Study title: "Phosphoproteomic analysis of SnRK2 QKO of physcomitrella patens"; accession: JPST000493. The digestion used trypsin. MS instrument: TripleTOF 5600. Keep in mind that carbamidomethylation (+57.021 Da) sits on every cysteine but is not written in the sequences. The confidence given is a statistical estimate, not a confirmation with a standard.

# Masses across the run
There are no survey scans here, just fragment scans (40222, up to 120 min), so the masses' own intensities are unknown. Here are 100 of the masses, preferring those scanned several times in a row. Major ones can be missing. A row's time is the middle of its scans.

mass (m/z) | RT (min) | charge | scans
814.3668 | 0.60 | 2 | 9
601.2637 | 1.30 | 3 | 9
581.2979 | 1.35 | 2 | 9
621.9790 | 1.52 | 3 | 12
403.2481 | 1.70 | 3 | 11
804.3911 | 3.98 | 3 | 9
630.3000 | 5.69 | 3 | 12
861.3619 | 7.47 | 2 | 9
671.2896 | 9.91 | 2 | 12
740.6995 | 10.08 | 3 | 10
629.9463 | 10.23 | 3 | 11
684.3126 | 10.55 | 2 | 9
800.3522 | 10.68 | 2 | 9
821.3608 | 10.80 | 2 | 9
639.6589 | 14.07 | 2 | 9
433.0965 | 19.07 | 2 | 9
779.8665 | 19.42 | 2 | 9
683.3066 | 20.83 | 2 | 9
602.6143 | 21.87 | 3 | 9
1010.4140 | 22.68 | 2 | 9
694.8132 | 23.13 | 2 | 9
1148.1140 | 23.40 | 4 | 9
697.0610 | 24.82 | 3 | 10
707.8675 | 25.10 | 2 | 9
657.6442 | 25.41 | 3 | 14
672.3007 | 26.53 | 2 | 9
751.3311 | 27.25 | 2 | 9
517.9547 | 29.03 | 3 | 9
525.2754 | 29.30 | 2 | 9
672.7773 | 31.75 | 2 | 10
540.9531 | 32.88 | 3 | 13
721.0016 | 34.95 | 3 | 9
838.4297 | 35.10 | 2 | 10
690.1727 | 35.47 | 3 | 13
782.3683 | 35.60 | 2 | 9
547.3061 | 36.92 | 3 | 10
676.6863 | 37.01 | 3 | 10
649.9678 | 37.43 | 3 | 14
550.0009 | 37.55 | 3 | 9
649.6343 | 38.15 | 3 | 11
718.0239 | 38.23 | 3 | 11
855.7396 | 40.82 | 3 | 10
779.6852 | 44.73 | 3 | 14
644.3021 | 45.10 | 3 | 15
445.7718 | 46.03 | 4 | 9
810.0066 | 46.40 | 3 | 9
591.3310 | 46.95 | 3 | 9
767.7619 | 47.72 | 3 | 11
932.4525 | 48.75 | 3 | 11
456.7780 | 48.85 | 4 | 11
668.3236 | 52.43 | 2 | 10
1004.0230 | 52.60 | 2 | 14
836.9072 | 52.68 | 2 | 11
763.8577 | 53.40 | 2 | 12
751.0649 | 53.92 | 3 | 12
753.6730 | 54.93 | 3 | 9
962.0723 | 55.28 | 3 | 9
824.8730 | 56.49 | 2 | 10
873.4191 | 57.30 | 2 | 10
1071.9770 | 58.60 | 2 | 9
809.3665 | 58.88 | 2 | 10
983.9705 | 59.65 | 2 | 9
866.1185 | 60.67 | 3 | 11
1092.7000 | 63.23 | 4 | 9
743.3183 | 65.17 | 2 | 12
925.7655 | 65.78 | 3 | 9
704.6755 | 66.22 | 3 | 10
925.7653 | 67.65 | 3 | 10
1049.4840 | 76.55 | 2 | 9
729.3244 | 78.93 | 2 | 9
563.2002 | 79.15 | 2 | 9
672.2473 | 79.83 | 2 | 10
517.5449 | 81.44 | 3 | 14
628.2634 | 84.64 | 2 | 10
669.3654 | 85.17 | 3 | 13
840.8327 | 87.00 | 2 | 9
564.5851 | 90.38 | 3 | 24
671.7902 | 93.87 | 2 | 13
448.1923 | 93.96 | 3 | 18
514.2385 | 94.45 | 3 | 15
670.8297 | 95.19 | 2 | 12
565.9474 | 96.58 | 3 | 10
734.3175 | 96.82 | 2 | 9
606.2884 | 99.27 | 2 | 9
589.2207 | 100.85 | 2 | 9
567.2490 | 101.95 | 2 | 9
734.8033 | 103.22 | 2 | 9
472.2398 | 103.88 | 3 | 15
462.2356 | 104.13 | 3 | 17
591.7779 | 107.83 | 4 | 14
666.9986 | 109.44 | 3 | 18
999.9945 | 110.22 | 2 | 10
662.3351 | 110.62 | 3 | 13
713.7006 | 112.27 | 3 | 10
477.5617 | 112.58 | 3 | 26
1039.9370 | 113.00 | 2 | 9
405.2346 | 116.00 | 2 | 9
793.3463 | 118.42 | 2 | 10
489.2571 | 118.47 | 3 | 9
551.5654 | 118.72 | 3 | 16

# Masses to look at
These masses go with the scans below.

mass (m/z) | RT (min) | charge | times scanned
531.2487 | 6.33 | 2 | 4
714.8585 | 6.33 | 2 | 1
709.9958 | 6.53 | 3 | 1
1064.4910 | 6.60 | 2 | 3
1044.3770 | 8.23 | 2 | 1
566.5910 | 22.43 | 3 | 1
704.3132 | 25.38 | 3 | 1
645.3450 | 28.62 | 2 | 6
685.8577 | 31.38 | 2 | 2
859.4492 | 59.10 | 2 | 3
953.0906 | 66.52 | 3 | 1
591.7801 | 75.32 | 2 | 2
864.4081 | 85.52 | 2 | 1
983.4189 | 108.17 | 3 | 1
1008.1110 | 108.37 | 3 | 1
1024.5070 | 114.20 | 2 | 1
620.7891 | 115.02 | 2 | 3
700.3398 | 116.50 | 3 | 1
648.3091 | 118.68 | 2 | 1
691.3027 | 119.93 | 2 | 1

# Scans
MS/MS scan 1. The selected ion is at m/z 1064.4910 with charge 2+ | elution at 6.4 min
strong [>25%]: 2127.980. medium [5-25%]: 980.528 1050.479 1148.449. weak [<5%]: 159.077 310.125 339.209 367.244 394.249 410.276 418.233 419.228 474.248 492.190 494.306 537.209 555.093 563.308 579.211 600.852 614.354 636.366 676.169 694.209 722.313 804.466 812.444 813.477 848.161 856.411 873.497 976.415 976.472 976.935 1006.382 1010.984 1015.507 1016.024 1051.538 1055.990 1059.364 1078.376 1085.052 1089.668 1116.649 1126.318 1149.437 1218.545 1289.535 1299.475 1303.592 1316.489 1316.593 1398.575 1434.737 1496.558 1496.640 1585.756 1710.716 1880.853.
Identified fragments: 418.233 [y5] | 614.354 [y7 +PV] | 812.444 [y9 +PT] | 980.528 [y11 +PA] | 1434.737 [y16] | 694.209 [b6] | 1006.382 [b9 +PQS] | 1148.449 [b11 +AA] | 1710.716 [b17] | 1880.853 [b19 +VA] | 159.077 [y2-H2O] | 1050.479 [b11-H3PO4] | 1218.545 [b13-H3PO4] | 1299.475 [b13-NH3] | 1496.640 [b15-H2O] | 856.411 [b18-H3PO4++] | 1015.507 [prec-H3PO4++] | 1055.990 [prec-NH3++]
Best hit: NSSHST[Phospho]PQSAAPAPTPVVAASA
Estimated probability: 30%
Alternatives: NSSHS[Phospho]TPQSAAPAPTPVVAASA (prob. 20%); NSS[Phospho]HSTPQSAAPAPTPVVAASA (prob. 20%); NS[Phospho]SHSTPQSAAPAPTPVVAASA (prob. 15%)
Positional isomers that this scan does not fully resolve.

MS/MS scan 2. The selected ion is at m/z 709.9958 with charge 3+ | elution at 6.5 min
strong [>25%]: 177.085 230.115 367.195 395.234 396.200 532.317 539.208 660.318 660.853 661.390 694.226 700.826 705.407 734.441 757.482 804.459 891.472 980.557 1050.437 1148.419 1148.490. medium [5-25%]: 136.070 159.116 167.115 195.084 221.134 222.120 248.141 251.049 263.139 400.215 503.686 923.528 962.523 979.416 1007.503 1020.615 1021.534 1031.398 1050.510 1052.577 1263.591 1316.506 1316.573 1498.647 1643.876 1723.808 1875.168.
Identified fragments: 177.085 [y2 +SA] | 980.557 [y11] | 694.226 [b6] | 503.686 [b9++ +PQS] | 539.208 [b10++ +A] | 1148.419 [b11 +A] | 1316.506 [b13 +PA] | 230.115 [y3-H2O] | 400.215 [y5-H2O] | 962.523 [y11-H2O] | 979.416 [b10-H3PO4]
Best hit: NSSHST[Phospho]PQSAAPAPTPVVAASA
Estimated probability: 40%
Alternatives: NSSHS[Phospho]TPQSAAPAPTPVVAASA (prob. 20%); NSS[Phospho]HSTPQSAAPAPTPVVAASA (prob. 15%); NS[Phospho]SHSTPQSAAPAPTPVVAASA (prob. 15%)
Positional isomers that this scan does not fully resolve.

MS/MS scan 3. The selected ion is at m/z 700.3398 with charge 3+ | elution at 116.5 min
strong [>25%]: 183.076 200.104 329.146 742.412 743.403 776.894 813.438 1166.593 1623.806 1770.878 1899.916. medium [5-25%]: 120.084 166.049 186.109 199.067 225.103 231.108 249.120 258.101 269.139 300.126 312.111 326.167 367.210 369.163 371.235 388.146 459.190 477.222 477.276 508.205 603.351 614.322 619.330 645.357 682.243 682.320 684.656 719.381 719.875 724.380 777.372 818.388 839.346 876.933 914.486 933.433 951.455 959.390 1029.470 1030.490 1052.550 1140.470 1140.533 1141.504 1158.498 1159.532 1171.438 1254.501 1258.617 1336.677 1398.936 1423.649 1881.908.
Identified fragments: 477.276 [y5] | 645.357 [y7 +PA] | 742.412 [y8 +P] | 813.438 [y9 +A] | 914.486 [y10 +T] | 1166.593 [y12 +DH] | 1336.677 [y14 +GI] | 719.381 [y15++ +T] | 776.894 [y16++ +D] | 1623.806 [y17 +A] | 1770.878 [y18 +F] | 1899.916 [y19 +E] | 200.104 [b2 +AQ] | 329.146 [b3 +E] | 933.433 [b9] | 876.933 [y18-H2O++] | 1881.908 [y19-H2O] | 183.076 [b2-NH3] | 459.190 [b4-NH3] | 120.084 [immonium F]
Best hit: AQEFADTGIDHTAPPATAGTK
Estimated probability: 99%

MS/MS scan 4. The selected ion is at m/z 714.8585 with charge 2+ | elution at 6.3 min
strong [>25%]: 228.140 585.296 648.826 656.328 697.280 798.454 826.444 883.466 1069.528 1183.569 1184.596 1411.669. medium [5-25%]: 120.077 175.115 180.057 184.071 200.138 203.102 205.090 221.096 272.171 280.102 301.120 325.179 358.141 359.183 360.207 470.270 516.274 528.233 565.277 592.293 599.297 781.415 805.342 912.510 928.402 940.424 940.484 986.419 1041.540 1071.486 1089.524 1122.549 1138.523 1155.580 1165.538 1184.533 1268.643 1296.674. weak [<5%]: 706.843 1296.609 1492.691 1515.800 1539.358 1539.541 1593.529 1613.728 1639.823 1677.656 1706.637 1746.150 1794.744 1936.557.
Identified fragments: 470.270 [b4] | 585.296 [b5 +D] | 656.328 [b6 +A] | 826.444 [b8 +GL] | 883.466 [b9 +G] | 940.484 [b10 +G] | 1069.528 [b11 +E] | 1183.569 [b12 +N] | 592.293 [b12++] | 1296.674 [b13 +L] | 648.826 [b13++] | 528.233 [y5-H2O] | 1184.533 [y12-NH3] | 1165.538 [b12-H2O] | 1155.580 [a12]
Best hit: RALEDAGLGGENLN
Estimated probability: 99%

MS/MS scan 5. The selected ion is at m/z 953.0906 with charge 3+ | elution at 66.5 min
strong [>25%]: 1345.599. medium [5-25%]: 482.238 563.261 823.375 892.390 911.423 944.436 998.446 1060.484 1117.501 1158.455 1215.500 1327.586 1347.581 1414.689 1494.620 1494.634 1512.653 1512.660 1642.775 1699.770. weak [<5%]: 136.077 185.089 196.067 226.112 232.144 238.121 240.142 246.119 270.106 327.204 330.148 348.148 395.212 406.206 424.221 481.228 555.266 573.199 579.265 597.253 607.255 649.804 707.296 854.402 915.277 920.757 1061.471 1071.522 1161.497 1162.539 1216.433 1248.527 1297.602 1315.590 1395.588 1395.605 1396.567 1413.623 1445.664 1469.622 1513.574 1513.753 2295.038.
Identified fragments: 232.144 [y2 +GR] | 395.212 [y3 +Y] | 482.238 [y4 +S] | 597.253 [y5 +D] | 854.402 [y8 +SGL] | 911.423 [y9 +G] | 998.446 [y10 +S] | 1161.497 [y11 +Y] | 1248.527 [y12 +S] | 1345.599 [y13 +P] | 1642.775 [y16 +PTV] | 1699.770 [y17 +G] | 2295.038 [y22] | 563.261 [b4] | 823.375 [b6 +PY] | 1158.455 [b9 +S[Phospho]PA] | 1215.500 [b10 +G] | 707.296 [b12++ +PT] | 1512.653 [b13 +V] | 1327.586 [y13-H2O] | 892.390 [b7-H3PO4] | 1060.484 [b9-H3PO4] | 1117.501 [b10-H3PO4] | 1315.590 [b12-H3PO4] | 1395.588 [b12-H2O] | 1396.567 [b12-NH3] | 1414.689 [b13-H3PO4] | 1494.634 [b13-H2O] | 424.221 [int PAGPT] | 136.077 [immonium Y]
Best hit: [Acetyl]-SYNRPYS[Phospho]PAGPTVPSYSGSGLDSYGR
Estimated probability: 99%

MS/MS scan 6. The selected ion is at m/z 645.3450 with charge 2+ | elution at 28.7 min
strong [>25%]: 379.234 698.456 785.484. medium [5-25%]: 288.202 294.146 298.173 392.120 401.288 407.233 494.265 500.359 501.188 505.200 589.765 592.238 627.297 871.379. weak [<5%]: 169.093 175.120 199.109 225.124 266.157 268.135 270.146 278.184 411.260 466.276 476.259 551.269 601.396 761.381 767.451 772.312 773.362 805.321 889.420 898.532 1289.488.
Identified fragments: 175.120 [y1 +R] | 288.202 [y2 +L] | 401.288 [y3 +L] | 500.359 [y4 +V] | 601.396 [y5 +T] | 698.456 [y6 +P] | 785.484 [y7 +S] | 225.124 [b2 +[Gln->pyro-Glu]-QL] | 392.120 [b3 +S[Phospho]] | 505.200 [b4 +L] | 592.238 [b5 +S] | 889.420 [b8 +PTV] | 294.146 [b3-H3PO4] | 407.233 [b4-H3PO4] | 494.265 [b5-H3PO4] | 871.379 [b8-H2O] | 199.109 [int PT] | 411.260 [int PTVL]
Best hit: [Gln->pyro-Glu]-QLS[Phospho]LSPTVLLR
Estimated probability: 99%

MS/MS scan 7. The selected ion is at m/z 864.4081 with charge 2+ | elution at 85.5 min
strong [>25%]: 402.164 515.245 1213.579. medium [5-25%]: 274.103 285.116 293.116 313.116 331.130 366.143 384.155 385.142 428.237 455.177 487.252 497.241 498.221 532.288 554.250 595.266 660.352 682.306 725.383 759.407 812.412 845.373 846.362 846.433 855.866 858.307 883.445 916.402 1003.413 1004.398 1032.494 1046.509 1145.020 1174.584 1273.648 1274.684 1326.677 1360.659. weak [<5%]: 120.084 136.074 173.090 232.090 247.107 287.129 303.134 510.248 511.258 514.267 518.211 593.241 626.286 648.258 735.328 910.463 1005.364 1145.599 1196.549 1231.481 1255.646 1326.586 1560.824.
Identified fragments: 455.177 [y4] | 554.250 [y5 +V] | 682.306 [y6 +Q] | 845.373 [y7 +Y] | 916.402 [y8 +A] | 1213.579 [y11 +PIS] | 1326.677 [y12 +L] | 331.130 [b3 +DNT] | 402.164 [b4 +A] | 515.245 [b5 +L] | 725.383 [b7 +PI] | 812.412 [b8 +S] | 883.445 [b9 +A] | 1046.509 [b10 +Y] | 1174.584 [b11 +Q] | 1273.648 [b12 +V] | 1360.659 [b13 +S] | 293.116 [y2-H2O] | 1196.549 [y11-NH3] | 313.116 [b3-H2O] | 384.155 [b4-H2O] | 385.142 [b4-NH3] | 497.241 [b5-H2O] | 498.221 [b5-NH3] | 595.266 [b6-NH3] | 1255.646 [b12-H2O] | 303.134 [a3] | 487.252 [a5] | 274.103 [int SGE] | 136.074 [immonium Y]
Best hit: DNTALPISAYQVSGEY
Estimated probability: 99%

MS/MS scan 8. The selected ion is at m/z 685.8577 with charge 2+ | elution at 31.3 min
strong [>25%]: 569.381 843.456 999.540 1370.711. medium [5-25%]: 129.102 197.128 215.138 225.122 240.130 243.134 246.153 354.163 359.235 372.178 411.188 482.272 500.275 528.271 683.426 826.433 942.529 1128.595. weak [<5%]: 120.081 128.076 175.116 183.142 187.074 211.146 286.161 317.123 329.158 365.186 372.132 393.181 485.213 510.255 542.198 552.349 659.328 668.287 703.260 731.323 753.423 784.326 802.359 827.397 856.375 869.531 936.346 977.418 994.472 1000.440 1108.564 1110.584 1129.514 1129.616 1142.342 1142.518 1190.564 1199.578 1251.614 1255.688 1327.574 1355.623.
Identified fragments: 175.116 [y1 +R] | 246.153 [y2 +A] | 359.235 [y3 +I] | 569.381 [y5 +PI] | 683.426 [y6 +N] | 843.456 [y7 +C] | 942.529 [y8 +V] | 999.540 [y9 +G] | 500.275 [y9++] | 1128.595 [y10 +E] | 243.134 [b2 +EL] | 372.178 [b3 +E] | 528.271 [b5 +GV] | 802.359 [b7 +CN] | 552.349 [y5-NH3] | 826.433 [y7-NH3] | 1110.584 [y10-H2O] | 225.122 [b2-H2O] | 354.163 [b3-H2O] | 411.188 [b4-H2O] | 510.255 [b5-H2O] | 784.326 [b7-H2O] | 994.472 [b9-H2O] | 215.138 [a2] | 1370.711 [prec] | 187.074 [int EG] | 211.146 [int PI]
Best hit: ELEGVCNPIIAR
Estimated probability: 99%

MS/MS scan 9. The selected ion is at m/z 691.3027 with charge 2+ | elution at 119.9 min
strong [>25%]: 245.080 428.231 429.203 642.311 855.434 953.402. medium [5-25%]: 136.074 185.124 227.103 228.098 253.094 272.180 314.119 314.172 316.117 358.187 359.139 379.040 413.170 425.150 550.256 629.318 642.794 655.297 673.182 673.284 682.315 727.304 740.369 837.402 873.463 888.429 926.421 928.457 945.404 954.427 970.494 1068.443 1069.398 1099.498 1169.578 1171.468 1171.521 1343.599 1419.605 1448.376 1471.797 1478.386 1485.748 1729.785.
Identified fragments: 727.304 [y7] | 953.402 [y9 +PE] | 1068.443 [y10 +D] | 314.172 [b3 +LAE] | 429.203 [b4 +D] | 655.297 [b6 +PE] | 358.187 [y4-H3PO4] | 855.434 [y9-H3PO4] | 1099.498 [y11-H3PO4] | 550.256 [y11-H3PO4++] | 837.402 [b8-H2O] | 642.311 [prec-H3PO4++] | 227.103 [int PE] | 245.080 [int ED] | 316.117 [int AED] | 413.170 [int AEDP]
Best hit: LAEDPESLAGGS[Phospho]R
Estimated probability: 80%
Alternatives: LAEDPES[Phospho]LAGGSR (prob. 10%)
Positional isomers that this scan does not fully resolve.

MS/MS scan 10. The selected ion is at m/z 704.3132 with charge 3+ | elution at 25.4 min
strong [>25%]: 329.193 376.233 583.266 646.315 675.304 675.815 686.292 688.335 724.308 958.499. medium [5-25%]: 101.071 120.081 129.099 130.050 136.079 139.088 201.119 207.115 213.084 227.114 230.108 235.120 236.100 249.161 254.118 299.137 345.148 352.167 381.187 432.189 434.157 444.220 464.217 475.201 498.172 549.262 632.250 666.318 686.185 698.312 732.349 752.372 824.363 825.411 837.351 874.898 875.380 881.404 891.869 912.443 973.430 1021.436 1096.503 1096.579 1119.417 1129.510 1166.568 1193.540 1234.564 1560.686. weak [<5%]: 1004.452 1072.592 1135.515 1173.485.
Identified fragments: 329.193 [y3 +GPR] | 444.220 [y4 +D] | 688.335 [y6 +PF] | 825.411 [y7 +H] | 912.443 [y8 +S] | 1096.503 [y10 +PS] | 632.250 [y11++ +S[Phospho]] | 724.308 [y13++ +PS] | 1560.686 [y14 +L] | 824.363 [y15++ +S] | 874.898 [y16++ +T] | 464.217 [b4] | 891.869 [b16++] | 583.266 [y11-H3PO4++] | 675.304 [y13-H3PO4++] | 973.430 [y18-H2O++] | 646.315 [b6-H2O] | 207.115 [a2] | 698.312 [prec-H2O+++] | 235.120 [int HP] | 101.071 [immonium Q] | 120.081 [immonium F]
Best hit: FSQTSLPSS[Phospho]PSSHPFDGPR
Estimated probability: 90%
Alternatives: FSQTSLPS[Phospho]SPSSHPFDGPR (prob. 5%)
Positional isomers that this scan does not fully resolve.

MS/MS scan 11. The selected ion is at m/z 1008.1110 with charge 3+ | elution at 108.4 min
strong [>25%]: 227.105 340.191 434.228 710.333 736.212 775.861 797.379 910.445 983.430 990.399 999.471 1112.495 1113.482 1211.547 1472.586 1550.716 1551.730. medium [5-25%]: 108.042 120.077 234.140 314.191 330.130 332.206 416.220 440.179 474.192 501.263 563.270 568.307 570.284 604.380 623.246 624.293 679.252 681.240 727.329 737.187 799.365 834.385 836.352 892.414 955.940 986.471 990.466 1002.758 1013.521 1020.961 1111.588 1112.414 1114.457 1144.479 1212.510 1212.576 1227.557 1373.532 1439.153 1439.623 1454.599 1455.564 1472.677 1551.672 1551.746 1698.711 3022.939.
Identified fragments: 434.228 [y4] | 563.270 [y5 +E] | 710.333 [y6 +F] | 797.379 [y7 +S] | 983.430 [y9 +GE] | 1112.495 [y10 +E] | 1211.547 [y11 +V] | 727.329 [y13++ +EL] | 1550.716 [y14 +P] | 775.861 [y14++] | 570.284 [b6] | 1373.532 [b13] | 1472.586 [b14 +V] | 1698.711 [b16 +PE] | 416.220 [y4-H2O] | 440.179 [b5-NH3] | 624.293 [b7-NH3] | 1454.599 [b14-H2O] | 1455.564 [b14-NH3] | 1551.672 [b15-H2O] | 330.130 [int AEE] | 1551.730 [y14 isotope]
Best hit: DNLGGIAEEEDDDVPELVEGESFEEASK
Estimated probability: 90%

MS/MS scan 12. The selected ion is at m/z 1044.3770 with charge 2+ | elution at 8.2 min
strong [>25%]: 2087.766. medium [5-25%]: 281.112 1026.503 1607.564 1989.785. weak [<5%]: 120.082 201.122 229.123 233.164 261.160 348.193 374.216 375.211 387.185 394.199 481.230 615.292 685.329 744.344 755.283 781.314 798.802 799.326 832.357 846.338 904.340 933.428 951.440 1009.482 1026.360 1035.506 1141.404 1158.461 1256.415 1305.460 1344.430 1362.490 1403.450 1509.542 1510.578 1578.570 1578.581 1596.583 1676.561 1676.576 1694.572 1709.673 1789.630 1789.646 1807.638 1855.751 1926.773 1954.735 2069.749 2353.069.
Identified fragments: 281.112 [y2 +FD] | 394.199 [y3 +L] | 481.230 [y4 +S] | 685.329 [y6 +GF] | 387.185 [b3 +EEK] | 1694.572 [b14] | 1807.638 [b15 +L] | 1305.460 [b11-H3PO4] | 1362.490 [b12-H3PO4] | 1509.542 [b13-H3PO4] | 755.283 [b13-H3PO4++] | 1596.583 [b14-H3PO4] | 1676.561 [b14-H2O] | 1709.673 [b15-H3PO4] | 1789.630 [b15-H2O] | 120.082 [immonium F]
Best hit: EEKEES[Phospho]DDDDMGFSLFD
Estimated probability: 80%

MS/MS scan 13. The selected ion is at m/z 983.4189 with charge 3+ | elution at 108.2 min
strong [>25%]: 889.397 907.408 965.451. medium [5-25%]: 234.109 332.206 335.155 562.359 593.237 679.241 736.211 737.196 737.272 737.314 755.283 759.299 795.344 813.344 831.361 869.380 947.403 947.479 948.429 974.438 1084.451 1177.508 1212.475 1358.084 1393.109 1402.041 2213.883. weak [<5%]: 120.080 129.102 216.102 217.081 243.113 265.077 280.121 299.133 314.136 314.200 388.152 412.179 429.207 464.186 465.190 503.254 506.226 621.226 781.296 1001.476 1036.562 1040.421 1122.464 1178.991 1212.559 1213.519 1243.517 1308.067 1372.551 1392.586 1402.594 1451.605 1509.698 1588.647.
Identified fragments: 234.109 [y2 +SQ] | 335.155 [y3 +T] | 593.237 [y5 +EE] | 869.380 [y7 +YL] | 1213.519 [y10 +ESQ] | 759.299 [b6] | 1084.451 [b9 +PDL] | 737.314 [b12++ +QNF] | 1588.647 [b13 +D] | 1040.421 [b17++] | 1358.084 [b22++] | 216.102 [y2-H2O] | 217.081 [y2-NH3] | 1392.586 [b23-H2O++] | 120.080 [immonium F]
Best hit: DNDEERPDLQNFDFESQYLEETSQ
Estimated probability: 90%

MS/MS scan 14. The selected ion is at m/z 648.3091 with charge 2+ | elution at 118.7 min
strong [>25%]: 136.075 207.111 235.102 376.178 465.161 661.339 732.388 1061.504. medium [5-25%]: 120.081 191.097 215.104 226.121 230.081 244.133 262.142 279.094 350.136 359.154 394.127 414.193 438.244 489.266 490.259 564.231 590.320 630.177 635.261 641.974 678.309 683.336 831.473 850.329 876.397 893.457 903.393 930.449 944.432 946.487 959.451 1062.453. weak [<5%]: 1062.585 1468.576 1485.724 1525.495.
Identified fragments: 262.142 [y2 +DK] | 376.178 [y3 +N] | 489.266 [y4 +I] | 590.320 [y5 +T] | 661.339 [y6 +A] | 732.388 [y7 +A] | 831.473 [y8 +V] | 946.487 [y9 +D] | 1061.504 [y10 +D] | 350.136 [b3 +AYD] | 465.161 [b4 +D] | 564.231 [b5 +V] | 635.261 [b6 +A] | 244.133 [y2-H2O] | 359.154 [y3-NH3] | 207.111 [a2] | 215.104 [int DV] | 394.127 [int YDD] | 136.075 [immonium Y]
Best hit: AYDDVAATINDK
Estimated probability: 99%

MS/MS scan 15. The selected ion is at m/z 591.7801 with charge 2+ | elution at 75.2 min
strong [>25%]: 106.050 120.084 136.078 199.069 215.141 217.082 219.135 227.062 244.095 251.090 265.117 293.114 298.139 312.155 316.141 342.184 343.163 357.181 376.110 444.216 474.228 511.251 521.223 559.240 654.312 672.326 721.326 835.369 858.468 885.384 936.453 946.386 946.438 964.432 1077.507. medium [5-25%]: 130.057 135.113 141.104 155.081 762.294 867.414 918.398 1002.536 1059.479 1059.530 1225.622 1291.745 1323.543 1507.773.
Identified fragments: 106.050 [y1 +S] | 219.135 [y2 +L] | 511.251 [y4 +YE] | 867.414 [y7 +QDL] | 217.082 [b2 +DT] | 444.216 [b4 +VQ] | 559.240 [b5 +D] | 672.326 [b6 +L] | 835.369 [b7 +Y] | 964.432 [b8 +E] | 1077.507 [b9 +L] | 199.069 [b2-H2O] | 298.139 [b3-H2O] | 654.312 [b6-H2O] | 946.438 [b8-H2O] | 343.163 [int VQD] | 357.181 [int QDL] | 136.078 [immonium Y]
Best hit: DTVQDLYELS
Estimated probability: 99%

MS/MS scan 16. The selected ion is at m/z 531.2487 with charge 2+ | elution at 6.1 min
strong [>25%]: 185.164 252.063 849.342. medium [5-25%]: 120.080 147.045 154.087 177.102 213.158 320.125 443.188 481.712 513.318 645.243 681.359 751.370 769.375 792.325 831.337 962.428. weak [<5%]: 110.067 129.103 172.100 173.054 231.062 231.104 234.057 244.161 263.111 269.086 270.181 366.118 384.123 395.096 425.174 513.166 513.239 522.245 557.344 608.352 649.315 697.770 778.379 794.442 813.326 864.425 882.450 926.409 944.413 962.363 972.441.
Identified fragments: no ion series assigned
Best hit: unidentified

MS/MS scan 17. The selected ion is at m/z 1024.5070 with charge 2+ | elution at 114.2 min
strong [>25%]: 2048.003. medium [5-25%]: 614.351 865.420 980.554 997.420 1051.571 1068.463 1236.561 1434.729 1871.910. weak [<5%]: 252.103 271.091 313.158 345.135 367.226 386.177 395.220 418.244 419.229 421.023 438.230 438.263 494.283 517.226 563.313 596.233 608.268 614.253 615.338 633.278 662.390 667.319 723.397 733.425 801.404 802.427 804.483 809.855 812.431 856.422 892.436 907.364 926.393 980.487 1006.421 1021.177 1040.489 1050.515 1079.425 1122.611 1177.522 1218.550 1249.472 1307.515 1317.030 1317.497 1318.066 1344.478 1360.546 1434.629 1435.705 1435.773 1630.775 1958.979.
Identified fragments: 614.351 [y7] | 980.554 [y11] | 1051.571 [y12 +A] | 1122.611 [y13 +A] | 614.253 [b6] | 926.393 [b9 +PQS] | 997.420 [b10 +A] | 1068.463 [b11 +A] | 1236.561 [b13 +PA] | 667.319 [b14++ +P] | 1630.775 [b17 +TPV] | 865.420 [b18++ +V] | 1871.910 [b20 +AA] | 1958.979 [b21 +S] | 596.233 [b6-H2O] | 1218.550 [b13-H2O] | 856.422 [b18-H2O++] | 892.436 [b19-NH3++] | 2048.003 [prec] | 563.313 [int PAPTPV]
Best hit: NSSHSTPQSAAPAPTPVVAASA
Estimated probability: 99%

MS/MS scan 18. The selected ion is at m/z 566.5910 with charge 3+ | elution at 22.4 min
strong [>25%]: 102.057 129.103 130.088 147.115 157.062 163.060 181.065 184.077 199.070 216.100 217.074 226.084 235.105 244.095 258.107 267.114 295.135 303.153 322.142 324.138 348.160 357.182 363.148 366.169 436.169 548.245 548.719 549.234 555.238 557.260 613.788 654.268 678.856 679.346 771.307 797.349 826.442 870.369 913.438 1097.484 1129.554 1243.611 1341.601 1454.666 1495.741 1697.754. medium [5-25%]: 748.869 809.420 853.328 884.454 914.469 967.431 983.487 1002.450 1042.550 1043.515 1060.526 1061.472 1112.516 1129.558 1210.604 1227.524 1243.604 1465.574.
Identified fragments: 147.115 [y1 +K] | 826.442 [y7] | 1227.524 [y10 +SFS[Phospho]] | 1341.601 [y11 +N] | 1454.666 [y12 +L] | 244.095 [b2 +NE] | 357.182 [b3 +L] | 129.103 [y1-H2O] | 130.088 [y1-NH3] | 809.420 [y7-NH3] | 1042.550 [y9-H3PO4] | 1129.558 [y10-H3PO4] | 1243.604 [y11-H3PO4] | 678.856 [y12-H3PO4++] | 226.084 [b2-H2O] | 216.100 [a2] | 102.057 [immonium E]
Best hit: NELNSFS[Phospho]SNHEVLK
Estimated probability: 45%
Alternatives: NELNS[Phospho]FSSNHEVLK (prob. 40%)
Positional isomers that this scan does not fully resolve.

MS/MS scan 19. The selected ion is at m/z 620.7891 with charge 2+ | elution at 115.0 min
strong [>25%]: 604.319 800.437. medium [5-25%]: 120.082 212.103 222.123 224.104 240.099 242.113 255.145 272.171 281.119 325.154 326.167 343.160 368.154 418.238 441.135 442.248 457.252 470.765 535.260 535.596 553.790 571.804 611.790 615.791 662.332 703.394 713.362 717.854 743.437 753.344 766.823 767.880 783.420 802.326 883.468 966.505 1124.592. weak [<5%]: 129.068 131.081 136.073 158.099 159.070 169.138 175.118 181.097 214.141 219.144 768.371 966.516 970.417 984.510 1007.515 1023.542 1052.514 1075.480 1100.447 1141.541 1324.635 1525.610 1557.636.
Identified fragments: 175.118 [y1 +R] | 272.171 [y2 +P] | 457.252 [y4 +GQ] | 604.319 [y5 +F] | 703.394 [y6 +V] | 800.437 [y7 +P] | 441.135 [b4] | 255.145 [y2-NH3] | 783.420 [y7-NH3] | 883.468 [y8-H3PO4] | 442.248 [y8-H3PO4++] | 984.510 [y9-H3PO4] | 242.113 [b3-H2O] | 343.160 [b4-H3PO4] | 131.081 [a2] | 571.804 [prec-H3PO4++] | 611.790 [prec-H2O++] | 120.082 [immonium F]
Best hit: TGTT[Phospho]PVFGQPR
Estimated probability: 90%

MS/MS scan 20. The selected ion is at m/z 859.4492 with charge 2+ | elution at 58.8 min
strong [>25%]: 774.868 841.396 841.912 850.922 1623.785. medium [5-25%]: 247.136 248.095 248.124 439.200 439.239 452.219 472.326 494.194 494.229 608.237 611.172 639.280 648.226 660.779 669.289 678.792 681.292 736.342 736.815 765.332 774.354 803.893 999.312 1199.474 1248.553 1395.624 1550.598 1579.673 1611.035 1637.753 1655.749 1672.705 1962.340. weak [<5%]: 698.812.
Identified fragments: no ion series assigned
Best hit: no reliable match

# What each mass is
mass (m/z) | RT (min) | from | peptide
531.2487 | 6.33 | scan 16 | not assigned
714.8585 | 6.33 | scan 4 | RALEDAGLGGENLN
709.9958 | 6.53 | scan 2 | NSSHST[Phospho]PQSAAPAPTPVVAASA (site uncertain)
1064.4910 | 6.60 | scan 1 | NSSHST[Phospho]PQSAAPAPTPVVAASA (site uncertain)
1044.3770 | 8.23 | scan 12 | EEKEES[Phospho]DDDDMGFSLFD (uncertain)
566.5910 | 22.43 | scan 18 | NELNSFS[Phospho]SNHEVLK (site uncertain)
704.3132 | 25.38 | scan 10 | FSQTSLPSS[Phospho]PSSHPFDGPR (site uncertain)
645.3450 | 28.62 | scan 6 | [Gln->pyro-Glu]-QLS[Phospho]LSPTVLLR
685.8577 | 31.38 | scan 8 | ELEGVCNPIIAR
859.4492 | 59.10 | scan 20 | not assigned
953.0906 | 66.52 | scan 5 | [Acetyl]-SYNRPYS[Phospho]PAGPTVPSYSGSGLDSYGR
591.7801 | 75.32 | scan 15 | DTVQDLYELS
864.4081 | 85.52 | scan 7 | DNTALPISAYQVSGEY
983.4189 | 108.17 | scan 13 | DNDEERPDLQNFDFESQYLEETSQ
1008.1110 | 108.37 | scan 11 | DNLGGIAEEEDDDVPELVEGESFEEASK
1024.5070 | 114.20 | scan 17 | NSSHSTPQSAAPAPTPVVAASA
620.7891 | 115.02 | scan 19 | TGTT[Phospho]PVFGQPR
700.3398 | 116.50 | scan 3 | AQEFADTGIDHTAPPATAGTK
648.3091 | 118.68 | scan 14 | AYDDVAATINDK
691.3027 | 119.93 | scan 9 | LAEDPESLAGGS[Phospho]R (site uncertain)